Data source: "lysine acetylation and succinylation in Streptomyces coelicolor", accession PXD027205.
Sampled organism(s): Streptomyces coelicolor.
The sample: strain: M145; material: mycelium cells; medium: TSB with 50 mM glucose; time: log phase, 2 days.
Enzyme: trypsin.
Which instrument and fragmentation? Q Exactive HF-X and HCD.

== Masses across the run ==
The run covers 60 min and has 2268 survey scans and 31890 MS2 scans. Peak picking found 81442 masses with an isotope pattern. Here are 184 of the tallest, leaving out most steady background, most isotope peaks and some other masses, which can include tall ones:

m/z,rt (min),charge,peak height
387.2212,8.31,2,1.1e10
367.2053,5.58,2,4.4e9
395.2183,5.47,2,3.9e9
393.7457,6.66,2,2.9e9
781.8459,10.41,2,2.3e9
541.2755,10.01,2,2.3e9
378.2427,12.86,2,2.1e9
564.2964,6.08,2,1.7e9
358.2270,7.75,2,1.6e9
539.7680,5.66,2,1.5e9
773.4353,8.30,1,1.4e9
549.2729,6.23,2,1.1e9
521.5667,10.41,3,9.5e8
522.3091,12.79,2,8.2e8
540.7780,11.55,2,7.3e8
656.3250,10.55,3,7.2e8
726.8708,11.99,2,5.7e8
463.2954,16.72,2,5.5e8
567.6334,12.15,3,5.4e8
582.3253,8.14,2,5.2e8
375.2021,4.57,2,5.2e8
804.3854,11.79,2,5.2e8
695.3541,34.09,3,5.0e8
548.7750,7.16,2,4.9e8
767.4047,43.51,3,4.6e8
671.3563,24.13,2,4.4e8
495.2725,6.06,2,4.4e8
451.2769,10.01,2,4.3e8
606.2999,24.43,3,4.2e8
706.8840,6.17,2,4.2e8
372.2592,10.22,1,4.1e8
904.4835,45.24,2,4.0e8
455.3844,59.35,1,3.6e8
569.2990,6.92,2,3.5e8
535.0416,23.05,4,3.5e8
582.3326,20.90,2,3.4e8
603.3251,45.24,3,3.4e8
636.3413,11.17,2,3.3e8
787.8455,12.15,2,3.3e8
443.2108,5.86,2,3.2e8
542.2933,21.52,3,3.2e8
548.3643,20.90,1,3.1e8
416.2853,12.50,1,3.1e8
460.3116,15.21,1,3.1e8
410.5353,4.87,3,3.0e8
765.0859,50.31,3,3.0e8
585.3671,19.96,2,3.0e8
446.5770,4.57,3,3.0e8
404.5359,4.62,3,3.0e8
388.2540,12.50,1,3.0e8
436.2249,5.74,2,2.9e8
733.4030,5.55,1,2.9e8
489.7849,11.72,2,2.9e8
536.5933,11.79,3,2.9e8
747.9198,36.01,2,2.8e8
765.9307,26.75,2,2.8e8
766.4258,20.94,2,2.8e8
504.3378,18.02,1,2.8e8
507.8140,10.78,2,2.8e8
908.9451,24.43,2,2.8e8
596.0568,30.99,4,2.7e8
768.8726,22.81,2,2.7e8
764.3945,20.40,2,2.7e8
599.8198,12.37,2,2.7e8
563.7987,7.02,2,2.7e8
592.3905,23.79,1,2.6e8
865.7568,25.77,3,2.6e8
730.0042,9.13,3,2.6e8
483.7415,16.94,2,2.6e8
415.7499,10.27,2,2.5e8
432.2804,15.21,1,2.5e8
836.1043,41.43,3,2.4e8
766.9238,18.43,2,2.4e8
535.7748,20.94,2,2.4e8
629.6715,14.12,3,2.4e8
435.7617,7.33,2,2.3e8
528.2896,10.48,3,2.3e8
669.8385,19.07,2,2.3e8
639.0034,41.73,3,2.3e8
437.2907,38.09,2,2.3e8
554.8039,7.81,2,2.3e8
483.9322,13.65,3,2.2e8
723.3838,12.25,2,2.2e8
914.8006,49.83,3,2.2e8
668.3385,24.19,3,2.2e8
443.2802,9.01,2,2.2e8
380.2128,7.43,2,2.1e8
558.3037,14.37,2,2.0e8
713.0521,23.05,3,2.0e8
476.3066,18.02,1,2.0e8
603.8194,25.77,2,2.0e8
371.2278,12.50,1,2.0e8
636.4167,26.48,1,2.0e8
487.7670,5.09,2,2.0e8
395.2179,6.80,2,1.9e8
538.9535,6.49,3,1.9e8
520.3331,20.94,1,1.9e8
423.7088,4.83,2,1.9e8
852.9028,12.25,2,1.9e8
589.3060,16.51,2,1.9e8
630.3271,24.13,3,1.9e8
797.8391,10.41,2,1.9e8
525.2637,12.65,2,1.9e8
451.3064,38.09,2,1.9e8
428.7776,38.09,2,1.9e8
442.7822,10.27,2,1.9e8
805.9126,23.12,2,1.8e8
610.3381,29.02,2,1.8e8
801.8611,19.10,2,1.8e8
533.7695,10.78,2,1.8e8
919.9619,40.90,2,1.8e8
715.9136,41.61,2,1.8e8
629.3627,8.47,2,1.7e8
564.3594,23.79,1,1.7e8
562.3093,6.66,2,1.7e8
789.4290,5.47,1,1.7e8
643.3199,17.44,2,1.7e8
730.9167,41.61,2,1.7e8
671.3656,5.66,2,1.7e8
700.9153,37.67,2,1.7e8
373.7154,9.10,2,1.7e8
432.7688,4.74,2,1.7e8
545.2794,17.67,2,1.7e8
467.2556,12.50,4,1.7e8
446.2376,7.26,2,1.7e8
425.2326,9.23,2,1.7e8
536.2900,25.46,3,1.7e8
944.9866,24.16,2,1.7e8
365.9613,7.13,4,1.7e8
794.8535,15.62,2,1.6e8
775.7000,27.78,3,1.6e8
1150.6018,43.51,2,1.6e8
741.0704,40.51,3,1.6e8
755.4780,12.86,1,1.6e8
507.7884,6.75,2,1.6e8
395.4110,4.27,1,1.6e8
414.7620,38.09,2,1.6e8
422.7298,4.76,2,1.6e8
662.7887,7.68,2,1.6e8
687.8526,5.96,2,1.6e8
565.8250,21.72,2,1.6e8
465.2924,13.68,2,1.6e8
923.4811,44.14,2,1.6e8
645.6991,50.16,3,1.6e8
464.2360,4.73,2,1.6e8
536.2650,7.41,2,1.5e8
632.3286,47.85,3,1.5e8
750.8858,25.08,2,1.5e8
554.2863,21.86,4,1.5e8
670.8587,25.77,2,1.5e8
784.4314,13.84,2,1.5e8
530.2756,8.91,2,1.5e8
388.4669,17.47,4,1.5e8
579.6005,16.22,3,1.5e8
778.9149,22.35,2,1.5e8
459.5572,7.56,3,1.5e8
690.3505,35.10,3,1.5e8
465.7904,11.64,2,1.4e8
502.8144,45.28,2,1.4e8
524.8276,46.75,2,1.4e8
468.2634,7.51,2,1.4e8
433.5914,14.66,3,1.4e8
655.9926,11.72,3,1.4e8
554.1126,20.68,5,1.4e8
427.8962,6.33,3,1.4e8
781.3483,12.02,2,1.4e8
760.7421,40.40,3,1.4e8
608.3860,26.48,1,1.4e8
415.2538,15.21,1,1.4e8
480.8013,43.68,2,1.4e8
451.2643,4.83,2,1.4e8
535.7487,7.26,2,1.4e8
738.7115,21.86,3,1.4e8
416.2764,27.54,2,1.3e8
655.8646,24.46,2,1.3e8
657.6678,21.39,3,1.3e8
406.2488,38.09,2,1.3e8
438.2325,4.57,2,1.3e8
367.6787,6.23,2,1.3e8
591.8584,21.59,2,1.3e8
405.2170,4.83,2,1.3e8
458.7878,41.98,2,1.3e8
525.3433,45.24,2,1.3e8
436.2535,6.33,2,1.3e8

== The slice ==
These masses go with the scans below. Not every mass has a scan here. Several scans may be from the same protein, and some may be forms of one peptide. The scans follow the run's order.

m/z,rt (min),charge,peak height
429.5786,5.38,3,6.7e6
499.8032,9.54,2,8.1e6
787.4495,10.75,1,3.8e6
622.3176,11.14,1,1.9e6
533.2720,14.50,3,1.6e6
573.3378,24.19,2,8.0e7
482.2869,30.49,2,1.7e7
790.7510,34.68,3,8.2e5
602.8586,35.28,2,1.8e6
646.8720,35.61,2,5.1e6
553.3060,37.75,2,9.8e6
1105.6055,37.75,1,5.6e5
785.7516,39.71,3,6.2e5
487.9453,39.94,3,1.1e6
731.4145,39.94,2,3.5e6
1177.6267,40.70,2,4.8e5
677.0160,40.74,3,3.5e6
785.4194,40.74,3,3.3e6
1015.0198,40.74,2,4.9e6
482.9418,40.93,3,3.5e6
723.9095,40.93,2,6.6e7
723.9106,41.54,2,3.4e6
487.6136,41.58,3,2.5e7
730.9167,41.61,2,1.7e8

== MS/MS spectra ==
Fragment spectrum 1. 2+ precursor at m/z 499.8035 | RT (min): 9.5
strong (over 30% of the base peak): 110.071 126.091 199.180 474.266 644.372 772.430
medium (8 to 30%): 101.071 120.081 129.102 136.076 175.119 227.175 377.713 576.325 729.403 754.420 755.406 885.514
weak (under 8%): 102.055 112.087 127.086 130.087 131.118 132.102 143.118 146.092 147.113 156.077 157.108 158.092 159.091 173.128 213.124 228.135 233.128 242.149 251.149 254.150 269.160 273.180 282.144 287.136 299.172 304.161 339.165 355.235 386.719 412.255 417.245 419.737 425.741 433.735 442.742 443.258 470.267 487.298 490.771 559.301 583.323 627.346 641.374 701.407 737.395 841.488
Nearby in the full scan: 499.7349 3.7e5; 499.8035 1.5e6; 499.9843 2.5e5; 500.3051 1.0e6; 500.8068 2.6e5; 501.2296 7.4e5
Fragment ions: 175.12 = y1 | 304.16 = y2 | 417.25 = y3 | 474.27 = y4 | 644.37 = y5 | 772.43 = y6 | 386.72 = y6++ | 885.51 = y7 | 443.26 = y7++ | 227.18 = b2 | 355.24 = b3 | 157.11 = y1-H2O | 158.09 = y1-NH3 | 287.14 = y2-NH3 | 627.35 = y5-NH3 | 754.42 = y6-H2O | 755.41 = y6-NH3 | 377.71 = y6-H2O++ | 199.18 = a2 | 228.14 = int K(+42.01)G | 242.15 = int IQ | 299.17 = int QK(+42.01) | 412.26 = int IQK(+42.01) | 101.07 = Q immonium | 102.06 = E immonium | 112.09 = R-NH3 immonium | 126.09 = K(ac)-NH3 immonium | 143.12 = K(ac) immonium
What it could be: {"IIQK(+42.01)GLER": 0.99}
Source protein: 3-oxoacyl-[acyl-carrier protein] reductase (SCO6282, Q93S07)

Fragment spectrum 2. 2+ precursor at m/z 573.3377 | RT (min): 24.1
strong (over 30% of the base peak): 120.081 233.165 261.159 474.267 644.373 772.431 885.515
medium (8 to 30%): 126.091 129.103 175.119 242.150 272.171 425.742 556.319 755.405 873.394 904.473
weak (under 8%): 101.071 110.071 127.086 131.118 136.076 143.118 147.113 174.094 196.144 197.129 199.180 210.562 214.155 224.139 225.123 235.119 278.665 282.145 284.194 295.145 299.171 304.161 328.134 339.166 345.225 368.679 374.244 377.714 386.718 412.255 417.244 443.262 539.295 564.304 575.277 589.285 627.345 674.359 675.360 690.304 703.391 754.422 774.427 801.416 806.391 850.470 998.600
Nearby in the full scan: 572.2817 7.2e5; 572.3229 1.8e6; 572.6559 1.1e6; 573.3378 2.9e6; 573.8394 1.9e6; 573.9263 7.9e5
Relative to scan 1, the neutral mass is about 147.07 Da heavier. The peaks in common include that scan's y2, y3, y4, y5, y6, y6++, y7 and y7++. Shifted by that mass: that scan's b2 to 374.24 (b3 here).
Fragment ions: 175.12 = y1 | 304.16 = y2 | 417.24 = y3 | 474.27 = y4 | 644.37 = y5 | 772.43 = y6 | 386.72 = y6++ | 885.52 = y7 | 443.26 = y7++ | 998.60 = y8 | 261.16 = b2 | 374.24 = b3 | 627.35 = y5-NH3 | 754.42 = y6-H2O | 755.41 = y6-NH3 | 377.71 = y6-H2O++ | 233.17 = a2 | 214.16 = int IQ-CO | 242.15 = int IQ | 299.17 = int QK(+42.01) | 412.26 = int IQK(+42.01) | 101.07 = Q immonium | 120.08 = F immonium | 126.09 = K(ac)-NH3 immonium | 143.12 = K(ac) immonium
What it could be: {"FIIQK(+42.01)GLER": 0.99}
Source protein: 3-oxoacyl-[acyl-carrier protein] reductase (SCO6282, Q93S07)

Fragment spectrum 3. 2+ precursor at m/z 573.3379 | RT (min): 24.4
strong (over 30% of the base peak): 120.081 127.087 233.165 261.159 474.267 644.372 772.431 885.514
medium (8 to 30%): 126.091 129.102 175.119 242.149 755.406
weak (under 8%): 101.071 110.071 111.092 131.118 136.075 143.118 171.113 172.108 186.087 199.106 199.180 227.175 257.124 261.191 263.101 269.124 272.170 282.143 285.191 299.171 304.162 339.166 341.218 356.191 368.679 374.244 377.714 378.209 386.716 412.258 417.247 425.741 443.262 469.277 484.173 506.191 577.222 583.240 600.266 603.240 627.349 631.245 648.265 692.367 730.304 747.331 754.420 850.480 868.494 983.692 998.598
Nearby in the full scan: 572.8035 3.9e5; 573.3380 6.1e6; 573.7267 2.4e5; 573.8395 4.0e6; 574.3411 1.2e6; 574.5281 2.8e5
The same precursor as scan 2 and at about the same time. Recurring here: that scan's y3, y4, y5, y6, y6++, y7, y7++ and y8.
Fragment ions: 175.12 = y1 | 304.16 = y2 | 417.25 = y3 | 474.27 = y4 | 644.37 = y5 | 772.43 = y6 | 386.72 = y6++ | 885.51 = y7 | 443.26 = y7++ | 998.60 = y8 | 261.16 = b2 | 374.24 = b3 | 627.35 = y5-NH3 | 754.42 = y6-H2O | 755.41 = y6-NH3 | 377.71 = y6-H2O++ | 378.21 = y6-NH3++ | 868.49 = y7-NH3 | 233.17 = a2 | 171.11 = int GL | 199.18 = int II-CO | 227.18 = int II | 242.15 = int IQ | 299.17 = int QK(+42.01) | 341.22 = int K(+42.01)GL | 356.19 = int QK(+42.01)G | 412.26 = int IQK(+42.01) | 469.28 = int IQK(+42.01)G | 101.07 = Q immonium | 120.08 = F immonium | 126.09 = K(ac)-NH3 immonium | 143.12 = K(ac) immonium
What it could be: {"FIIQK(+42.01)GLER": 0.99}
Source protein: 3-oxoacyl-[acyl-carrier protein] reductase (SCO6282, Q93S07)

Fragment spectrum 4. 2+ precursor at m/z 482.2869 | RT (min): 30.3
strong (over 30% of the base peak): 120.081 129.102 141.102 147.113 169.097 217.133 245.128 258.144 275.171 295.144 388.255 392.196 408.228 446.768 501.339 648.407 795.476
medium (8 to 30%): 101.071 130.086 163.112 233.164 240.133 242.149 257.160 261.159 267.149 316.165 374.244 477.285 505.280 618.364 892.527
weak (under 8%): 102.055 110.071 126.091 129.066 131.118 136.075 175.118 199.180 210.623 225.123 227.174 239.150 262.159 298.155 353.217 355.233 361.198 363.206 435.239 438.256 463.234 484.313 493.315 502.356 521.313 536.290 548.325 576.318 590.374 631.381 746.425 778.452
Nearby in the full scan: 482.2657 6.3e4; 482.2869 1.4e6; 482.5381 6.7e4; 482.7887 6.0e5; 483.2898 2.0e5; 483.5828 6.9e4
Fragment ions: 147.11 = y1 | 275.17 = y2 | 388.26 = y3 | 501.34 = y4 | 648.41 = y5 | 795.48 = y6 | 892.53 = y7 | 446.77 = y7++ | 169.10 = b2 | 316.17 = b3 | 463.23 = b4 | 576.32 = b5 | 129.10 = y1-H2O | 130.09 = y1-NH3 | 257.16 = y2-H2O | 258.14 = y2-NH3 | 484.31 = y4-NH3 | 631.38 = y5-NH3 | 778.45 = y6-NH3 | 438.26 = y7-NH3++ | 298.16 = b3-H2O | 141.10 = a2 | 435.24 = a4 | 548.33 = a5 | 199.18 = int II-CO | 217.13 = int PF-CO | 227.17 = int II | 233.16 = int FI-CO | 242.15 = int IQ | 245.13 = int PF | 261.16 = int FI | 267.15 = int FF-CO | 295.14 = int FF | 355.23 = int IIQ | 374.24 = int FII | 392.20 = int PFF | 408.23 = int FFI | 505.28 = int PFFI | 521.31 = int FFII | 618.36 = int PFFII | 746.43 = int PFFIIQ | 101.07 = Q immonium | 120.08 = F immonium
What it could be: {"APFFIIQK": 0.99}
Source protein: 3-oxoacyl-[acyl-carrier protein] reductase (SCO6282, Q93S07)

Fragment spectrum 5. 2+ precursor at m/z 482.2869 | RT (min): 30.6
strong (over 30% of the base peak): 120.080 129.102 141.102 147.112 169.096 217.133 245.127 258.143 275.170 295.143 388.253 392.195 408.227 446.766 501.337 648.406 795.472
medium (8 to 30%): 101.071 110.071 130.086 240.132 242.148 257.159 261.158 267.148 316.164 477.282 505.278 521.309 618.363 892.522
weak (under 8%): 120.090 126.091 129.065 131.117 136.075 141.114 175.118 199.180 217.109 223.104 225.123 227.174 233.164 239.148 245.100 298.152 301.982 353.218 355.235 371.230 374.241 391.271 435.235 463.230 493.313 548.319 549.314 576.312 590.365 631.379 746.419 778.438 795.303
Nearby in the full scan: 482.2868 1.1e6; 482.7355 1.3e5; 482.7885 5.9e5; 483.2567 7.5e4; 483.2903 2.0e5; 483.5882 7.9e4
The same precursor as scan 4 and at about the same time. Shared peaks include that scan's y1, y2, y3, y4, y5, y6, y7 and y7++.
Fragment ions: 147.11 = y1 | 275.17 = y2 | 388.25 = y3 | 501.34 = y4 | 648.41 = y5 | 795.47 = y6 | 892.52 = y7 | 446.77 = y7++ | 169.10 = b2 | 316.16 = b3 | 463.23 = b4 | 576.31 = b5 | 129.10 = y1-H2O | 130.09 = y1-NH3 | 257.16 = y2-H2O | 258.14 = y2-NH3 | 371.23 = y3-NH3 | 631.38 = y5-NH3 | 778.44 = y6-NH3 | 298.15 = b3-H2O | 141.10 = a2 | 435.24 = a4 | 548.32 = a5 | 199.18 = int II-CO | 217.13 = int PF-CO | 227.17 = int II | 233.16 = int FI-CO | 242.15 = int IQ | 245.13 = int PF | 261.16 = int FI | 267.15 = int FF-CO | 295.14 = int FF | 355.24 = int IIQ | 374.24 = int FII | 392.20 = int PFF | 408.23 = int FFI | 505.28 = int PFFI | 521.31 = int FFII | 618.36 = int PFFII | 746.42 = int PFFIIQ | 101.07 = Q immonium | 120.08 = F immonium
What it could be: {"APFFIIQK": 0.99}
Source protein: 3-oxoacyl-[acyl-carrier protein] reductase (SCO6282, Q93S07)

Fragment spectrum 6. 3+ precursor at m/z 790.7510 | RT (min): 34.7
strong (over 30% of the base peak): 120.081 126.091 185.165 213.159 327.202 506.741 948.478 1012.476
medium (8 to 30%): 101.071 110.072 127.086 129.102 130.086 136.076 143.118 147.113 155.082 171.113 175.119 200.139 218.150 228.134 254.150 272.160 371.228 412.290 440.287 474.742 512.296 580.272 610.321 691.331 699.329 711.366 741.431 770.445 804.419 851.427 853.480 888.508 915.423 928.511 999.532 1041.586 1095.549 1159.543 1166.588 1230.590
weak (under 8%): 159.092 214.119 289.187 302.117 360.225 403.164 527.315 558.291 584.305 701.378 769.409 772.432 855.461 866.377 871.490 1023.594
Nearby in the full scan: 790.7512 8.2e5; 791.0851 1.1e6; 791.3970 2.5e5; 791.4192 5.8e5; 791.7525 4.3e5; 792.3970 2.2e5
Fragment ions: 147.11 = y1 | 218.15 = y2 | 289.19 = y3 | 360.23 = y4 | 610.32 = y6 | 711.37 = y7 | 915.42 = y9 | 1012.48 = y10 | 506.74 = y10++ | 1159.54 = y11 | 580.27 = y11++ | 1230.59 = y12 | 213.16 = b2 | 327.20 = b3 | 440.29 = b4 | 527.32 = b5 | 770.45 = b8 | 871.49 = b9 | 1041.59 = b10 | 129.10 = y1-H2O | 130.09 = y1-NH3 | 200.14 = y2-H2O | 272.16 = y3-NH3 | 851.43 = y9-CH4SO | 948.48 = y10-CH4SO | 474.74 = y10-CH4SO++ | 1095.55 = y11-CH4SO | 1166.59 = y12-CH4SO | 853.48 = b9-H2O | 512.30 = b10-H2O++ | 185.17 = a2 | 412.29 = a4 | 127.09 = int PG-CO | 155.08 = int PG | 171.11 = int VA | 214.12 = int VN | 228.13 = int NI | 302.12 = int PGM(+15.99) | 371.23 = int VTK(+42.01) | 403.16 = int PGM(+15.99)T | 120.08 = F immonium | 126.09 = K(ac)-NH3 immonium | 136.08 = Y immonium | 143.12 = K(ac) immonium
What it could be: {"IVNISSGVTK(+42.01)VAFPGM(+15.99)TSYAAAK": 0.99}
Source protein: 3-oxoacyl-[acyl-carrier protein] reductase (SCO6282, Q93S07)

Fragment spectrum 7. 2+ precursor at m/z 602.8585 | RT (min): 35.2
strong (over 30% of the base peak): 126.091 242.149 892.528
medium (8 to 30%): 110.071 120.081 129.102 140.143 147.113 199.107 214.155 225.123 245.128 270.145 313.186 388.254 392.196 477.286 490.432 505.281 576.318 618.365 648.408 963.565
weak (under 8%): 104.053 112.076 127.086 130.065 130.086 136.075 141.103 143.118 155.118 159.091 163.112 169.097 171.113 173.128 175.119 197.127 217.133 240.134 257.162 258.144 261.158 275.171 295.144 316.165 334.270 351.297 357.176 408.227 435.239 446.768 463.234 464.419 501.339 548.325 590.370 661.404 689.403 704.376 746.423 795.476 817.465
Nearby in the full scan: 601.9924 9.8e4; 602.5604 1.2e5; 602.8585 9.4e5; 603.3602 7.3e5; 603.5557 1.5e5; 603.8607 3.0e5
Against scan 4, the neutral mass is about 241.14 Da heavier. Recurring here: scan 4's y1, y2, y3, y4, y5, y6, y7 and y7++. Shifted by that mass: scan 4's b4 to 704.38 (b6 here), b5 to 817.47 (b7 here).
Fragment ions: 147.11 = y1 | 275.17 = y2 | 388.25 = y3 | 501.34 = y4 | 648.41 = y5 | 795.48 = y6 | 892.53 = y7 | 446.77 = y7++ | 963.57 = y8 | 242.15 = b2 | 313.19 = b3 | 704.38 = b6 | 817.47 = b7 | 129.10 = y1-H2O | 130.09 = y1-NH3 | 257.16 = y2-H2O | 258.14 = y2-NH3 | 225.12 = b2-NH3 | 214.16 = a2 | 141.10 = int AP-CO | 169.10 = int AP | 217.13 = int PF-CO | 245.13 = int PF | 261.16 = int FI | 295.14 = int FF | 316.17 = int APF | 392.20 = int PFF | 408.23 = int FFI | 463.23 = int APFF | 505.28 = int PFFI | 618.37 = int PFFII | 746.42 = int PFFIIQ | 120.08 = F immonium | 126.09 = K(ac)-NH3 immonium | 143.12 = K(ac) immonium
What it could be: {"AK(+42.01)APFFIIQK": 0.99}
Source protein: 3-oxoacyl-[acyl-carrier protein] reductase (SCO6282, Q93S07)

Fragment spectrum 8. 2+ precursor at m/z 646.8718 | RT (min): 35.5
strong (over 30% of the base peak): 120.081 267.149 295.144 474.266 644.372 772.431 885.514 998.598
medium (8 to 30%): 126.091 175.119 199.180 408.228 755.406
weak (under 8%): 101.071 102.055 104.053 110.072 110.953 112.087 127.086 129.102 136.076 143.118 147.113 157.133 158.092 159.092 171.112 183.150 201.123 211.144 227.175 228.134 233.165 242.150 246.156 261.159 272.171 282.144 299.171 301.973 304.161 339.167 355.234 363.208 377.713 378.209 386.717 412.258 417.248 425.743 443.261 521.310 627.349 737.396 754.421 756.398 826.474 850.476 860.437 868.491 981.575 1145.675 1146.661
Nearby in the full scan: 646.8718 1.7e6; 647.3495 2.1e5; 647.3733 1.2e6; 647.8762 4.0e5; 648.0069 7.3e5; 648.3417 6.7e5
Compared with scan 3, this peptide measures about 147.07 Da heavier. Recurring here: that scan's y3, y4, y5, y6, y6++, y7, y7++ and y8. Moved by the same mass: scan 3's b2 to 408.23 (b3 here), b3 to 521.31 (b4 here).
Fragment ions: 175.12 = y1 | 304.16 = y2 | 417.25 = y3 | 474.27 = y4 | 644.37 = y5 | 772.43 = y6 | 386.72 = y6++ | 885.51 = y7 | 443.26 = y7++ | 998.60 = y8 | 1145.68 = y9 | 295.14 = b2 | 408.23 = b3 | 521.31 = b4 | 158.09 = y1-NH3 | 627.35 = y5-NH3 | 754.42 = y6-H2O | 755.41 = y6-NH3 | 377.71 = y6-H2O++ | 378.21 = y6-NH3++ | 868.49 = y7-NH3 | 981.58 = y8-NH3 | 267.15 = a2 | 171.11 = int GL | 199.18 = int II-CO | 227.18 = int II | 228.13 = int K(+42.01)G | 233.17 = int FI-CO | 242.15 = int IQ | 261.16 = int FI | 299.17 = int QK(+42.01) | 355.23 = int IIQ | 412.26 = int IQK(+42.01) | 101.07 = Q immonium | 102.06 = E immonium | 112.09 = R-NH3 immonium | 120.08 = F immonium | 126.09 = K(ac)-NH3 immonium | 143.12 = K(ac) immonium
What it could be: {"FFIIQK(+42.01)GLER": 0.99}
Source protein: 3-oxoacyl-[acyl-carrier protein] reductase (SCO6282, Q93S07)

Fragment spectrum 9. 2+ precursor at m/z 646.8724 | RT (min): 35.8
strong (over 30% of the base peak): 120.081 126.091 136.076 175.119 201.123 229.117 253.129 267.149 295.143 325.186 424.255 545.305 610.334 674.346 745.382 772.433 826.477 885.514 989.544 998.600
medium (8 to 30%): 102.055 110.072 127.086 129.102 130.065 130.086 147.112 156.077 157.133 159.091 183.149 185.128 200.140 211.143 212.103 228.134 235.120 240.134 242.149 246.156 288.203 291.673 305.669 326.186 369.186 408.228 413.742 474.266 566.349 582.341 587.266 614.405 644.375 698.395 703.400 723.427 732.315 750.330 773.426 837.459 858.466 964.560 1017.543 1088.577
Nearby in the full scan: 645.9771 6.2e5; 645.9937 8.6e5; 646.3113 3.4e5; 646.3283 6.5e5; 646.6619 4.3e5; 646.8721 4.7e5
Same precursor as scan 8 and at about the same time. Shared peaks include scan 8's b2, b3, y1, y4, y5, y6, y7 and y8.
Fragment ions: 175.12 = y1 | 474.27 = y4 | 644.38 = y5 | 772.43 = y6 | 885.51 = y7 | 998.60 = y8 | 295.14 = b2 | 408.23 = b3 | 267.15 = a2 | 102.06 = E immonium | 120.08 = F immonium | 126.09 = K(ac)-NH3 immonium
What it could be: {"FFIIQK(+42.01)GLER": 0.99}
Source protein: 3-oxoacyl-[acyl-carrier protein] reductase (SCO6282, Q93S07)

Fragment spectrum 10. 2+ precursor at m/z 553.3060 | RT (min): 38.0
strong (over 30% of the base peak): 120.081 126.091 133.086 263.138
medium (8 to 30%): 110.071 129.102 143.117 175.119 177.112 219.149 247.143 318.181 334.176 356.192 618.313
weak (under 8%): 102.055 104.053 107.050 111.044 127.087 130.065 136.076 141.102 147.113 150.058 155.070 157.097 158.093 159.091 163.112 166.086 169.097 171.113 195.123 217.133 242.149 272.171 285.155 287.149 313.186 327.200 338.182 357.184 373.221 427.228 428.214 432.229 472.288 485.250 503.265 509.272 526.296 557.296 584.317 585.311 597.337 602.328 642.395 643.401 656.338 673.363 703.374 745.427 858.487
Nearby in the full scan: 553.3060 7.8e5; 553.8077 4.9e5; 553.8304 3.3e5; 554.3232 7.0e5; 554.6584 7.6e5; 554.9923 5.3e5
Fragment ions: 166.09 = y1 | 263.14 = y2 | 334.18 = y3 | 247.14 = b2 | 318.18 = b3 | 602.33 = b6 | 584.32 = b6-H2O | 219.15 = a2 | 285.16 = int AVN | 313.19 = int AK(+42.01)A | 356.19 = int NAK(+42.01) | 427.23 = int NAK(+42.01)A | 120.08 = F immonium | 126.09 = K(ac)-NH3 immonium | 143.12 = K(ac) immonium
What it could be: {"VFAVNAK(+42.01)APF": 0.99}
Source protein: 3-oxoacyl-[acyl-carrier protein] reductase (SCO6282, Q93S07)

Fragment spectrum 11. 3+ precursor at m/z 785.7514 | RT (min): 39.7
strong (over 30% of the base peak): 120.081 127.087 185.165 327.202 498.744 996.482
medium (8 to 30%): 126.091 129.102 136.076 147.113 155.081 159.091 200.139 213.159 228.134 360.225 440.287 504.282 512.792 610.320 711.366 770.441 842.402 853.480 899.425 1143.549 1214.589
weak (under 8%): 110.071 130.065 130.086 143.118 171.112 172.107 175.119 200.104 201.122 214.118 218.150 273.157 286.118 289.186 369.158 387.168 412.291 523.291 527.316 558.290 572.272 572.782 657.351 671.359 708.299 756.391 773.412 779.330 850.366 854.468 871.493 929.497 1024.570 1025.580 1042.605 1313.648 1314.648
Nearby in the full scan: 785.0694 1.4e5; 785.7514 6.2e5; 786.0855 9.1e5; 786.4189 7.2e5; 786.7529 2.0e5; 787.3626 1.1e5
Fragment ions: 147.11 = y1 | 218.15 = y2 | 289.19 = y3 | 360.23 = y4 | 523.29 = y5 | 610.32 = y6 | 711.37 = y7 | 842.40 = y8 | 899.43 = y9 | 996.48 = y10 | 498.74 = y10++ | 1143.55 = y11 | 572.27 = y11++ | 1214.59 = y12 | 1313.65 = y13 | 213.16 = b2 | 327.20 = b3 | 440.29 = b4 | 527.32 = b5 | 770.44 = b8 | 871.49 = b9 | 129.10 = y1-H2O | 130.09 = y1-NH3 | 200.14 = y2-H2O | 201.12 = y2-NH3 | 853.48 = b9-H2O | 854.47 = b9-NH3 | 1024.57 = b10-NH3 | 512.79 = b10-NH3++ | 185.17 = a2 | 412.29 = a4 | 127.09 = int PG-CO | 155.08 = int PG | 171.11 = int VA | 214.12 = int VN | 228.13 = int NI | 387.17 = int PGMT | 120.08 = F immonium | 126.09 = K(ac)-NH3 immonium | 136.08 = Y immonium | 143.12 = K(ac) immonium | 1025.58 = b10-NH3 13C | 1314.65 = y13 13C
What it could be: {"IVNISSGVTK(+42.01)VAFPGMTSYAAAK isolated at M+1": 0.99}
Source protein: 3-oxoacyl-[acyl-carrier protein] reductase (SCO6282, Q93S07)

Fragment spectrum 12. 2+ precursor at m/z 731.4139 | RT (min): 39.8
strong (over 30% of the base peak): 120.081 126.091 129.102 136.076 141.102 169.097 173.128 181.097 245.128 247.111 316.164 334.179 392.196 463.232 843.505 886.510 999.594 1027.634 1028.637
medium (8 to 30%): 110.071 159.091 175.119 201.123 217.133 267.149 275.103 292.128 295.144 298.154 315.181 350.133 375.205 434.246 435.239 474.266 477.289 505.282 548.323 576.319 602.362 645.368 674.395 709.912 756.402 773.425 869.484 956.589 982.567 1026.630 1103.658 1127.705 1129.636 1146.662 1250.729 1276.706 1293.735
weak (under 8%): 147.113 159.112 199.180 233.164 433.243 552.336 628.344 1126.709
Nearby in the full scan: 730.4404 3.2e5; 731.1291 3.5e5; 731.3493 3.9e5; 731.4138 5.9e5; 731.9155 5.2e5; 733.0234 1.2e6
Compared with scan 4, the neutral mass is about 498.25 Da heavier. The peaks in common include that scan's b2, b3, b4 and b5. Shifted by that mass: scan 4's y1 to 645.37 (y5 here), y2 to 773.43 (y6 here), y3 to 886.51 (y7 here), y4 to 999.59 (y8 here), y5 to 1146.66 (y9 here).
Fragment ions: 175.12 = y1 | 474.27 = y4 | 645.37 = y5 | 773.43 = y6 | 886.51 = y7 | 999.59 = y8 | 1146.66 = y9 | 1293.74 = y10 | 169.10 = b2 | 316.16 = b3 | 463.23 = b4 | 576.32 = b5 | 628.34 = y5-NH3 | 756.40 = y6-NH3 | 869.48 = y7-NH3 | 982.57 = y8-NH3 | 1129.64 = y9-NH3 | 1276.71 = y10-NH3 | 298.15 = b3-H2O | 141.10 = a2 | 435.24 = a4 | 548.32 = a5 | 217.13 = int PF-CO | 245.13 = int PF | 267.15 = int FF-CO | 295.14 = int FF | 392.20 = int PFF | 505.28 = int PFFI | 120.08 = F immonium
What it could be: {"APFFIIQK(+43.01)GLER": 0.90}
Source protein: 3-oxoacyl-[acyl-carrier protein] reductase (SCO6282, Q93S07)

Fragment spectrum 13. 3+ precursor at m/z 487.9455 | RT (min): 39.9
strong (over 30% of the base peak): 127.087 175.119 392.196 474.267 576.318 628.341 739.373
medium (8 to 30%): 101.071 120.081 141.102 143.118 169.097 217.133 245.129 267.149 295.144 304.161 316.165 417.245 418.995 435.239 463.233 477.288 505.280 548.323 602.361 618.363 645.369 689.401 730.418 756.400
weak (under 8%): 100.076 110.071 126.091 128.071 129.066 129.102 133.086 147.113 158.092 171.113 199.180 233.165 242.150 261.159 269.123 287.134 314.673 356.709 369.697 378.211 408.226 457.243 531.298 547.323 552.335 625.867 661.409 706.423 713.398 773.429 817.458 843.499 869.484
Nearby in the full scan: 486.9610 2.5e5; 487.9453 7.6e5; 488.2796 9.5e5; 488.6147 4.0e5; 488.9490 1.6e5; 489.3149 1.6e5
The same neutral mass as scan 12, in a different charge state and at about the same time. Recurring here: scan 12's b2, b3, b4, b5, y1, y4, y5 and y6.
Fragment ions: 175.12 = y1 | 304.16 = y2 | 417.25 = y3 | 474.27 = y4 | 645.37 = y5 | 773.43 = y6 | 169.10 = b2 | 316.17 = b3 | 463.23 = b4 | 576.32 = b5 | 689.40 = b6 | 817.46 = b7 | 158.09 = y1-NH3 | 287.13 = y2-NH3 | 457.24 = y4-NH3 | 628.34 = y5-NH3 | 314.67 = y5-NH3++ | 756.40 = y6-NH3 | 378.21 = y6-H2O++ | 869.48 = y7-NH3 | 141.10 = a2 | 435.24 = a4 | 548.32 = a5 | 661.41 = a6 | 143.12 = int GL-CO | 171.11 = int GL | 217.13 = int PF-CO | 233.17 = int FI-CO | 242.15 = int IQ | 245.13 = int PF | 261.16 = int FI | 267.15 = int FF-CO | 295.14 = int FF | 392.20 = int PFF | 408.23 = int FFI | 505.28 = int PFFI | 618.36 = int PFFII | 101.07 = Q immonium | 120.08 = F immonium
What it could be: {"APFFIIQK(+43.01)GLER": 0.90}
Source protein: 3-oxoacyl-[acyl-carrier protein] reductase (SCO6282, Q93S07)

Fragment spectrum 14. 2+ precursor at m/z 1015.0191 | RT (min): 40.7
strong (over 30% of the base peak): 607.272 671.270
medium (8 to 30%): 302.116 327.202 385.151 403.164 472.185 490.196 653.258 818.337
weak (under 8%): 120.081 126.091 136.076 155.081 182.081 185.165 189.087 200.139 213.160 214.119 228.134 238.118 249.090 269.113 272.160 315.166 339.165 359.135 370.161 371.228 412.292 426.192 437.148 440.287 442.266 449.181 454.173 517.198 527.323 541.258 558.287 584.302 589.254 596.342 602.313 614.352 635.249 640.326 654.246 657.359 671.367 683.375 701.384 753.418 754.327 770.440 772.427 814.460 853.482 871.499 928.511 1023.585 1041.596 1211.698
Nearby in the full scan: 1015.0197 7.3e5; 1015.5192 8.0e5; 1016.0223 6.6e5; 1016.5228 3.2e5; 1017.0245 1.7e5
Compared with scan 6, this peptide measures about 341.21 Da lighter. Recurring here: that scan's b2, b3, b4, b5, b8 and b10. Moved by the same mass: that scan's y6 to 269.11 (y2 here), y7 to 370.16 (y3 here), y10 to 671.27 (y6 here), y11 to 818.34 (y7 here).
Fragment ions: 182.08 = y1 | 269.11 = y2 | 370.16 = y3 | 517.20 = y4 | 671.27 = y6 | 818.34 = y7 | 213.16 = b2 | 327.20 = b3 | 440.29 = b4 | 527.32 = b5 | 614.35 = b6 | 671.37 = b7 | 770.44 = b8 | 1041.60 = b10 | 1211.70 = b12 | 607.27 = y6-CH4SO | 653.26 = y6-H2O | 596.34 = b6-H2O | 753.42 = b8-NH3 | 853.48 = b9-H2O | 1023.59 = b10-H2O | 185.17 = a2 | 412.29 = a4 | 155.08 = int PG | 189.09 = int TS | 200.14 = int NI-CO | 214.12 = int VN | 228.13 = int NI | 249.09 = int M(+15.99)T | 272.16 = int TK(+42.01) | 302.12 = int PGM(+15.99) | 315.17 = int NIS | 371.23 = int VTK(+42.01) | 403.16 = int PGM(+15.99)T | 442.27 = int TK(+42.01)VA | 490.20 = int PGM(+15.99)TS | 120.08 = F immonium | 126.09 = K(ac)-NH3 immonium | 136.08 = Y immonium
What it could be: {"IVNISSGVTK(+42.01)VAFPGM(+15.99)TSY": 0.98}
Source protein: 3-oxoacyl-[acyl-carrier protein] reductase (SCO6282, Q93S07)

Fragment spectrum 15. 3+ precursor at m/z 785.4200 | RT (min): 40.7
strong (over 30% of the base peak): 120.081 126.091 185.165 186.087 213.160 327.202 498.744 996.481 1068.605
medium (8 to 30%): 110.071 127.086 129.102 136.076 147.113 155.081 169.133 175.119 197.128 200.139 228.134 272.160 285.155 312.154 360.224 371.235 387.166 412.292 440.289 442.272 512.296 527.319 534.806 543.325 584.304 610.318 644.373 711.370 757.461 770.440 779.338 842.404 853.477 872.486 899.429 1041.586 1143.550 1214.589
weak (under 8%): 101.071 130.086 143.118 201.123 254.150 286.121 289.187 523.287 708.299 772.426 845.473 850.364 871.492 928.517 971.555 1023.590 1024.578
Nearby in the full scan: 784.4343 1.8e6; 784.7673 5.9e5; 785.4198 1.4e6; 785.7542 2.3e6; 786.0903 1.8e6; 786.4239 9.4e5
Against scan 6, the neutral mass is about 15.99 Da lighter. Shared peaks include scan 6's b8, b9, b10, y1, y3, y4, y6 and y7. Moved by the same mass, divided by the ion's charge: that scan's y9 to 899.43, y10 to 996.48, y10++ to 498.74, y11 to 1143.55, y12 to 1214.59.
Fragment ions: 147.11 = y1 | 289.19 = y3 | 360.22 = y4 | 523.29 = y5 | 610.32 = y6 | 711.37 = y7 | 842.40 = y8 | 899.43 = y9 | 996.48 = y10 | 498.74 = y10++ | 1143.55 = y11 | 1214.59 = y12 | 213.16 = b2 | 327.20 = b3 | 440.29 = b4 | 527.32 = b5 | 770.44 = b8 | 871.49 = b9 | 1041.59 = b10 | 129.10 = y1-H2O | 130.09 = y1-NH3 | 200.14 = y2-H2O | 201.12 = y2-NH3 | 272.16 = y3-NH3 | 853.48 = b9-H2O | 1023.59 = b10-H2O | 512.30 = b10-H2O++ | 185.17 = a2 | 412.29 = a4 | 127.09 = int PG-CO | 155.08 = int PG | 228.13 = int NI | 286.12 = int PGM | 120.08 = F immonium | 126.09 = K(ac)-NH3 immonium | 136.08 = Y immonium | 143.12 = K(ac) immonium
What it could be: {"IVNISSGVTK(+42.01)VAFPGMTSYAAAK": 0.99}
Source protein: 3-oxoacyl-[acyl-carrier protein] reductase (SCO6282, Q93S07)

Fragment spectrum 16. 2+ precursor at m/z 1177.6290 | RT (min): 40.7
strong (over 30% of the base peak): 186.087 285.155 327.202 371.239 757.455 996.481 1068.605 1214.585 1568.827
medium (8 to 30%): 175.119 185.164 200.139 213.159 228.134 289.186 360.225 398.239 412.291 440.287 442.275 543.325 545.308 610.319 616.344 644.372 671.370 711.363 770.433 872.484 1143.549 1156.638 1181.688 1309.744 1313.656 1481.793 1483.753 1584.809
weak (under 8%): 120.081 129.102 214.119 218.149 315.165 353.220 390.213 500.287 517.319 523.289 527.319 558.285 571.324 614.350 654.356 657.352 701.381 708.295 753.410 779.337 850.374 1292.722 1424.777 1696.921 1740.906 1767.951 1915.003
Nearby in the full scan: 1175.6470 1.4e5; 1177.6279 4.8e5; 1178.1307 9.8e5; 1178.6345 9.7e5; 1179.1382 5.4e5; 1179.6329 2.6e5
Same neutral mass as scan 15, at another charge and at about the same time. Shared peaks include that scan's y3, y4, y5, y6, y7, y10, y11 and y12.
Fragment ions: 218.15 = y2 | 289.19 = y3 | 360.23 = y4 | 523.29 = y5 | 610.32 = y6 | 711.36 = y7 | 996.48 = y10 | 1143.55 = y11 | 1214.59 = y12 | 1313.66 = y13 | 1483.75 = y14 | 1584.81 = y15 | 1740.91 = y17 | 213.16 = b2 | 327.20 = b3 | 440.29 = b4 | 527.32 = b5 | 614.35 = b6 | 671.37 = b7 | 770.43 = b8 | 129.10 = y1-H2O | 200.14 = y2-H2O | 753.41 = b8-NH3 | 185.16 = a2 | 412.29 = a4 | 214.12 = int AAA | 315.17 = int NIS | 120.08 = F immonium
What it could be: {"IVNISSGVTK(+42.01)VAFPGMTSYAAAK": 0.99}
Source protein: 3-oxoacyl-[acyl-carrier protein] reductase (SCO6282, Q93S07)

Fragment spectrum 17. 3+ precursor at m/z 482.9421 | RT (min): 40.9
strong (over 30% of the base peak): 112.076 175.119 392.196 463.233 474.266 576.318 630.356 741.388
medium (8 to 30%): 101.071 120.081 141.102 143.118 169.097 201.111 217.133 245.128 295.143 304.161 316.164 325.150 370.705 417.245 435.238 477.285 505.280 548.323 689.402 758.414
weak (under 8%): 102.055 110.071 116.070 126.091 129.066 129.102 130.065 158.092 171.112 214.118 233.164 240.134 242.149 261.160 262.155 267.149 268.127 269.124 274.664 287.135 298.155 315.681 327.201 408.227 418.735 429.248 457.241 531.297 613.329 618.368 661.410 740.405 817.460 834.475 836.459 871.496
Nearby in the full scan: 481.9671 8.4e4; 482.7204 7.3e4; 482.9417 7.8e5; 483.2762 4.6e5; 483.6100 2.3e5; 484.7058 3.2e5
Compared with scan 12, the neutral mass is about 15.01 Da lighter. The peaks in common include that scan's b2, b3, b4, b5, y1 and y4. Moved by the same mass: that scan's y5 to 630.36, y6 to 758.41, y7 to 871.50.
Fragment ions: 175.12 = y1 | 304.16 = y2 | 417.25 = y3 | 474.27 = y4 | 630.36 = y5 | 315.68 = y5++ | 758.41 = y6 | 871.50 = y7 | 169.10 = b2 | 316.16 = b3 | 463.23 = b4 | 576.32 = b5 | 689.40 = b6 | 817.46 = b7 | 158.09 = y1-NH3 | 287.14 = y2-NH3 | 457.24 = y4-NH3 | 613.33 = y5-NH3 | 740.41 = y6-H2O | 741.39 = y6-NH3 | 370.71 = y6-H2O++ | 298.16 = b3-H2O | 141.10 = a2 | 435.24 = a4 | 548.32 = a5 | 661.41 = a6 | 143.12 = int GL-CO | 171.11 = int GL | 214.12 = int K(+27.99)G | 217.13 = int PF-CO | 233.16 = int FI-CO | 242.15 = int IQ | 245.13 = int PF | 261.16 = int FI | 267.15 = int FF-CO | 295.14 = int FF | 327.20 = int K(+27.99)GL | 392.20 = int PFF | 408.23 = int FFI | 505.28 = int PFFI | 618.37 = int PFFII | 101.07 = Q immonium | 102.06 = E immonium | 120.08 = F immonium
What it could be: {"APFFIIQK(+27.99)GLER": 0.90}
Source protein: 3-oxoacyl-[acyl-carrier protein] reductase (SCO6282, Q93S07)

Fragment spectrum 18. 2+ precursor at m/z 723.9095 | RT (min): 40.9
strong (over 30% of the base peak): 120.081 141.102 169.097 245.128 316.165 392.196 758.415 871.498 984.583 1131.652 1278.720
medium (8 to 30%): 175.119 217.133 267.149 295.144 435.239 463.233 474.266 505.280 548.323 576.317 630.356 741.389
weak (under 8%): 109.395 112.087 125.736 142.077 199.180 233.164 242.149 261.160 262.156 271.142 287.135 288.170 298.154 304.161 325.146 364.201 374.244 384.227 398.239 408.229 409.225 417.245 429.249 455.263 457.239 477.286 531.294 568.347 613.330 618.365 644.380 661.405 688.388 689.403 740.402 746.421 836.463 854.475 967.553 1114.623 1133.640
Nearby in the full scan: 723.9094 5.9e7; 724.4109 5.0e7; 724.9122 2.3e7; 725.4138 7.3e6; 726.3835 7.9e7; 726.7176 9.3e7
Same neutral mass as scan 17, in a different charge state and at about the same time. The peaks in common include scan 17's b6, y1, y2, y3, y4, y5, y6 and y7.
Fragment ions: 175.12 = y1 | 304.16 = y2 | 417.25 = y3 | 474.27 = y4 | 630.36 = y5 | 758.42 = y6 | 871.50 = y7 | 984.58 = y8 | 1131.65 = y9 | 1278.72 = y10 | 688.39 = y11++ | 169.10 = b2 | 316.17 = b3 | 463.23 = b4 | 576.32 = b5 | 689.40 = b6 | 287.14 = y2-NH3 | 457.24 = y4-NH3 | 613.33 = y5-NH3 | 740.40 = y6-H2O | 741.39 = y6-NH3 | 854.48 = y7-NH3 | 967.55 = y8-NH3 | 1114.62 = y9-NH3 | 298.15 = b3-H2O | 141.10 = a2 | 288.17 = a3 | 435.24 = a4 | 548.32 = a5 | 661.41 = a6 | 217.13 = int PF-CO | 233.16 = int FI-CO | 242.15 = int IQ | 245.13 = int PF | 261.16 = int FI | 267.15 = int FF-CO | 295.14 = int FF | 374.24 = int FII | 392.20 = int PFF | 398.24 = int IQK(+27.99) | 408.23 = int FFI | 455.26 = int IQK(+27.99)G | 505.28 = int PFFI | 618.37 = int PFFII | 746.42 = int PFFIIQ | 112.09 = R-NH3 immonium | 120.08 = F immonium
What it could be: {"APFFIIQK(+27.99)GLER": 0.90}
Source protein: 3-oxoacyl-[acyl-carrier protein] reductase (SCO6282, Q93S07)

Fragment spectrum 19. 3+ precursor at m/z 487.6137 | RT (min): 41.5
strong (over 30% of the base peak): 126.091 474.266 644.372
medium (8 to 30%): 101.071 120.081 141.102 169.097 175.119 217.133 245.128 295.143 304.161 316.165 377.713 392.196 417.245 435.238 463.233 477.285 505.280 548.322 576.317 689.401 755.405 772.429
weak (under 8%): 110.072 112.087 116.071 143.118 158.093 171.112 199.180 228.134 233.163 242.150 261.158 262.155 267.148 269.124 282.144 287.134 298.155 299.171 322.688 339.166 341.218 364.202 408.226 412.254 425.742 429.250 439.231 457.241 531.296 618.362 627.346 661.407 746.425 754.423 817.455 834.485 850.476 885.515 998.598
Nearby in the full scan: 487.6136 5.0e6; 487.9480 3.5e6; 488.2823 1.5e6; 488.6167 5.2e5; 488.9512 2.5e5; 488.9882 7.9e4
Relative to scan 9, the neutral mass is about 168.09 Da heavier. Recurring here: scan 9's y1, y4, y5, y6, y7 and y8. Shifted by that mass: that scan's b2 to 463.23 (b4 here), b3 to 576.32 (b5 here).
Fragment ions: 175.12 = y1 | 304.16 = y2 | 417.25 = y3 | 474.27 = y4 | 644.37 = y5 | 322.69 = y5++ | 772.43 = y6 | 885.52 = y7 | 998.60 = y8 | 169.10 = b2 | 316.17 = b3 | 463.23 = b4 | 576.32 = b5 | 689.40 = b6 | 817.46 = b7 | 158.09 = y1-NH3 | 287.13 = y2-NH3 | 457.24 = y4-NH3 | 627.35 = y5-NH3 | 754.42 = y6-H2O | 755.41 = y6-NH3 | 377.71 = y6-H2O++ | 298.16 = b3-H2O | 141.10 = a2 | 435.24 = a4 | 548.32 = a5 | 661.41 = a6 | 171.11 = int GL | 217.13 = int PF-CO | 228.13 = int K(+42.01)G | 233.16 = int FI-CO | 242.15 = int IQ | 245.13 = int PF | 261.16 = int FI | 267.15 = int FF-CO | 295.14 = int FF | 299.17 = int QK(+42.01) | 341.22 = int K(+42.01)GL | 392.20 = int PFF | 408.23 = int FFI | 412.25 = int IQK(+42.01) | 505.28 = int PFFI | 618.36 = int PFFII | 746.43 = int PFFIIQ | 101.07 = Q immonium | 112.09 = R-NH3 immonium | 120.08 = F immonium | 126.09 = K(ac)-NH3 immonium | 143.12 = K(ac) immonium
What it could be: {"APFFIIQK(+42.01)GLER": 0.99}
Source protein: 3-oxoacyl-[acyl-carrier protein] reductase (SCO6282, Q93S07)

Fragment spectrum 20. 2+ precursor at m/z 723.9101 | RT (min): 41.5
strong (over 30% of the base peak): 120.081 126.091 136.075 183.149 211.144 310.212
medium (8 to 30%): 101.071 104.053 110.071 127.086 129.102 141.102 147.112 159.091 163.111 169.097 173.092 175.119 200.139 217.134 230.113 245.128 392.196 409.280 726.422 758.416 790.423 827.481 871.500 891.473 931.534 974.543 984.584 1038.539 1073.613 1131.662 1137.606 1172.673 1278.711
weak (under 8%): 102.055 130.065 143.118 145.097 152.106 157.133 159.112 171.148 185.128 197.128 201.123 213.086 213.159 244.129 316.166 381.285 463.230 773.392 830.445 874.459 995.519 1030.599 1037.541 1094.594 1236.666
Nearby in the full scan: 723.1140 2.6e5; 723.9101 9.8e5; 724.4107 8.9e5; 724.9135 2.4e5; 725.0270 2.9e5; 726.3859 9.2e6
The same neutral mass as scan 17, in a different charge state. Recurring here: that scan's b2, b3, b4, y1, y6 and y7.
Fragment ions: 175.12 = y1 | 758.42 = y6 | 871.50 = y7 | 984.58 = y8 | 1131.66 = y9 | 1278.71 = y10 | 169.10 = b2 | 316.17 = b3 | 463.23 = b4 | 141.10 = a2 | 392.20 = int PFF | 101.07 = Q immonium | 102.06 = E immonium | 120.08 = F immonium
What it could be: {"APFFIIQK(+27.99)GLER": 0.85, "none of these": 0.15}
Source protein: 3-oxoacyl-[acyl-carrier protein] reductase (SCO6282, Q93S07)

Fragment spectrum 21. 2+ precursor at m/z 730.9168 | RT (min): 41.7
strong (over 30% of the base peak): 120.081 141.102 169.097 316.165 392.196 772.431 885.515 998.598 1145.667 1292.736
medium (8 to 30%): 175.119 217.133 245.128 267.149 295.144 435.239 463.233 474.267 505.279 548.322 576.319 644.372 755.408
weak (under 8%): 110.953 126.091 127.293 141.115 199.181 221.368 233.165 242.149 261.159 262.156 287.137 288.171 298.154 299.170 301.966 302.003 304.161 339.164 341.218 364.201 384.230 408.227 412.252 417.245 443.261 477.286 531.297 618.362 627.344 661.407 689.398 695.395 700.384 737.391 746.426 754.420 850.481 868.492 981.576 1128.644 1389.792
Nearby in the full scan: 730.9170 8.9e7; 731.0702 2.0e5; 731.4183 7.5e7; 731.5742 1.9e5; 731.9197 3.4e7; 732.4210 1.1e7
Same neutral mass as scan 19, at another charge and at about the same time. The peaks in common include that scan's y1, y2, y3, y4, y5, y6, y7 and y8.
Fragment ions: 175.12 = y1 | 304.16 = y2 | 417.25 = y3 | 474.27 = y4 | 644.37 = y5 | 772.43 = y6 | 885.52 = y7 | 443.26 = y7++ | 998.60 = y8 | 1145.67 = y9 | 1292.74 = y10 | 1389.79 = y11 | 695.40 = y11++ | 169.10 = b2 | 316.17 = b3 | 463.23 = b4 | 576.32 = b5 | 689.40 = b6 | 287.14 = y2-NH3 | 627.34 = y5-NH3 | 754.42 = y6-H2O | 755.41 = y6-NH3 | 868.49 = y7-NH3 | 981.58 = y8-NH3 | 1128.64 = y9-NH3 | 298.15 = b3-H2O | 141.10 = a2 | 288.17 = a3 | 435.24 = a4 | 548.32 = a5 | 661.41 = a6 | 217.13 = int PF-CO | 233.17 = int FI-CO | 242.15 = int IQ | 245.13 = int PF | 261.16 = int FI | 267.15 = int FF-CO | 295.14 = int FF | 299.17 = int QK(+42.01) | 341.22 = int K(+42.01)GL | 392.20 = int PFF | 408.23 = int FFI | 412.25 = int IQK(+42.01) | 505.28 = int PFFI | 618.36 = int PFFII | 746.43 = int PFFIIQ | 120.08 = F immonium | 126.09 = K(ac)-NH3 immonium
What it could be: {"APFFIIQK(+42.01)GLER": 0.99}
Source protein: 3-oxoacyl-[acyl-carrier protein] reductase (SCO6282, Q93S07)

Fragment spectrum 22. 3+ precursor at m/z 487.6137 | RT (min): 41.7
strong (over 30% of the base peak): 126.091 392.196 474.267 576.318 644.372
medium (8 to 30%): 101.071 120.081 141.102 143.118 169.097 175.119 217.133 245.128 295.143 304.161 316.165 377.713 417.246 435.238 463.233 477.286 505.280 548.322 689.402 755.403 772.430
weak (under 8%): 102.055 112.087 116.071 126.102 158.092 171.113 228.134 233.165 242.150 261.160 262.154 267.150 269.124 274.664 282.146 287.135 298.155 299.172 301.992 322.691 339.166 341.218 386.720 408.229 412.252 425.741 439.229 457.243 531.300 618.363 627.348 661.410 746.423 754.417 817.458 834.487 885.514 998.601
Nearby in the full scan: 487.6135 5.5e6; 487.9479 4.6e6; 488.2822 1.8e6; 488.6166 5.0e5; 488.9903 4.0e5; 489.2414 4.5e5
The same precursor as scan 19 and at about the same time. Shared peaks include scan 19's y2, y3, y4, y5, y5++, y6, y7 and y8.
Fragment ions: 175.12 = y1 | 304.16 = y2 | 417.25 = y3 | 474.27 = y4 | 644.37 = y5 | 322.69 = y5++ | 772.43 = y6 | 386.72 = y6++ | 885.51 = y7 | 998.60 = y8 | 169.10 = b2 | 316.17 = b3 | 463.23 = b4 | 576.32 = b5 | 689.40 = b6 | 817.46 = b7 | 158.09 = y1-NH3 | 287.14 = y2-NH3 | 457.24 = y4-NH3 | 627.35 = y5-NH3 | 754.42 = y6-H2O | 755.40 = y6-NH3 | 377.71 = y6-H2O++ | 298.16 = b3-H2O | 141.10 = a2 | 435.24 = a4 | 548.32 = a5 | 661.41 = a6 | 171.11 = int GL | 217.13 = int PF-CO | 228.13 = int K(+42.01)G | 233.17 = int FI-CO | 242.15 = int IQ | 245.13 = int PF | 261.16 = int FI | 267.15 = int FF-CO | 295.14 = int FF | 299.17 = int QK(+42.01) | 341.22 = int K(+42.01)GL | 392.20 = int PFF | 408.23 = int FFI | 505.28 = int PFFI | 618.36 = int PFFII | 746.42 = int PFFIIQ | 101.07 = Q immonium | 102.06 = E immonium | 112.09 = R-NH3 immonium | 120.08 = F immonium | 126.09 = K(ac)-NH3 immonium | 143.12 = K(ac) immonium
What it could be: {"APFFIIQK(+42.01)GLER": 0.99}
Source protein: 3-oxoacyl-[acyl-carrier protein] reductase (SCO6282, Q93S07)

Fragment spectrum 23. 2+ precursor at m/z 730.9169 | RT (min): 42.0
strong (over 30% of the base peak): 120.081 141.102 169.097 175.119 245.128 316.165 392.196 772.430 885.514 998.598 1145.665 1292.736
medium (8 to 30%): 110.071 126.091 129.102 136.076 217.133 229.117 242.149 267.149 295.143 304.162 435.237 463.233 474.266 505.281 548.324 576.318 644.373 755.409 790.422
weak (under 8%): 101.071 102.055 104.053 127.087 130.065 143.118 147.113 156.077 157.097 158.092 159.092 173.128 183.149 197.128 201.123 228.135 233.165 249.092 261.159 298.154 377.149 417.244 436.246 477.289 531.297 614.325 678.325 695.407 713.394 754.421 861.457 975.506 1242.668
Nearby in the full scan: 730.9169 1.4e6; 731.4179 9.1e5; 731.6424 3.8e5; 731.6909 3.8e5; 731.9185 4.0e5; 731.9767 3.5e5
Same neutral mass as scan 19, in a different charge state. The peaks in common include that scan's y1, y2, y3, y4, y5, y6, y7 and y8.
Fragment ions: 175.12 = y1 | 304.16 = y2 | 417.24 = y3 | 474.27 = y4 | 644.37 = y5 | 772.43 = y6 | 885.51 = y7 | 998.60 = y8 | 1145.67 = y9 | 1292.74 = y10 | 169.10 = b2 | 316.17 = b3 | 463.23 = b4 | 576.32 = b5 | 158.09 = y1-NH3 | 754.42 = y6-H2O | 755.41 = y6-NH3 | 298.15 = b3-H2O | 141.10 = a2 | 435.24 = a4 | 548.32 = a5 | 217.13 = int PF-CO | 228.14 = int K(+42.01)G | 233.17 = int FI-CO | 242.15 = int IQ | 245.13 = int PF | 261.16 = int FI | 267.15 = int FF-CO | 295.14 = int FF | 392.20 = int PFF | 505.28 = int PFFI | 101.07 = Q immonium | 102.06 = E immonium | 120.08 = F immonium | 126.09 = K(ac)-NH3 immonium | 143.12 = K(ac) immonium
What it could be: {"APFFIIQK(+42.01)GLER": 0.99}
Source protein: 3-oxoacyl-[acyl-carrier protein] reductase (SCO6282, Q93S07)

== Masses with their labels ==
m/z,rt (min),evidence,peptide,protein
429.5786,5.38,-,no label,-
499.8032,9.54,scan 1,IIQK(+42.01)GLER,3-oxoacyl-[acyl-carrier protein] reductase (Q93S07)
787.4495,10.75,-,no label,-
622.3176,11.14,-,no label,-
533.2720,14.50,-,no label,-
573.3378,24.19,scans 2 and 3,FIIQK(+42.01)GLER,3-oxoacyl-[acyl-carrier protein] reductase (Q93S07)
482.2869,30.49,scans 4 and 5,APFFIIQK,3-oxoacyl-[acyl-carrier protein] reductase (Q93S07)
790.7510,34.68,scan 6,IVNISSGVTK(+42.01)VAFPGM(+15.99)TSYAAAK,3-oxoacyl-[acyl-carrier protein] reductase (Q93S07)
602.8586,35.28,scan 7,AK(+42.01)APFFIIQK,3-oxoacyl-[acyl-carrier protein] reductase (Q93S07)
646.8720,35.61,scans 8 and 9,FFIIQK(+42.01)GLER,3-oxoacyl-[acyl-carrier protein] reductase (Q93S07)
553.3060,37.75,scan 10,VFAVNAK(+42.01)APF,3-oxoacyl-[acyl-carrier protein] reductase (Q93S07)
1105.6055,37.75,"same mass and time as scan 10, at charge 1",VFAVNAK(+42.01)APF,3-oxoacyl-[acyl-carrier protein] reductase (Q93S07)
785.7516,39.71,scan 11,IVNISSGVTK(+42.01)VAFPGMTSYAAAK isolated at M+1,3-oxoacyl-[acyl-carrier protein] reductase (Q93S07)
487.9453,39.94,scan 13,APFFIIQK(+43.01)GLER,3-oxoacyl-[acyl-carrier protein] reductase (Q93S07)
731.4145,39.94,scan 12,APFFIIQK(+43.01)GLER,3-oxoacyl-[acyl-carrier protein] reductase (Q93S07)
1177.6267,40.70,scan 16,IVNISSGVTK(+42.01)VAFPGMTSYAAAK,3-oxoacyl-[acyl-carrier protein] reductase (Q93S07)
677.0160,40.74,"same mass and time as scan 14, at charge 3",IVNISSGVTK(+42.01)VAFPGM(+15.99)TSY,3-oxoacyl-[acyl-carrier protein] reductase (Q93S07)
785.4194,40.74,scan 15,IVNISSGVTK(+42.01)VAFPGMTSYAAAK,3-oxoacyl-[acyl-carrier protein] reductase (Q93S07)
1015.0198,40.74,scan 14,IVNISSGVTK(+42.01)VAFPGM(+15.99)TSY,3-oxoacyl-[acyl-carrier protein] reductase (Q93S07)
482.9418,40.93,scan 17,APFFIIQK(+27.99)GLER,3-oxoacyl-[acyl-carrier protein] reductase (Q93S07)
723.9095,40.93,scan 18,APFFIIQK(+27.99)GLER,3-oxoacyl-[acyl-carrier protein] reductase (Q93S07)
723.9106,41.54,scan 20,APFFIIQK(+27.99)GLER,3-oxoacyl-[acyl-carrier protein] reductase (Q93S07)
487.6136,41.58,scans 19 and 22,APFFIIQK(+42.01)GLER,3-oxoacyl-[acyl-carrier protein] reductase (Q93S07)
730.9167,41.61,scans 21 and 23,APFFIIQK(+42.01)GLER,3-oxoacyl-[acyl-carrier protein] reductase (Q93S07)

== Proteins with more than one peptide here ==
- Scans 1, 2, 3, 4, 5, 6, 7, 8, 9, 10, 11, 12, 13, 14, 15, 16, 17, 18, 19, 20, 21, 22 and 23: 9 peptides of 3-oxoacyl-[acyl-carrier protein] reductase (SCO6282, Q93S07). These scans cover residues 127-145 and 152-174 of its 265 residues.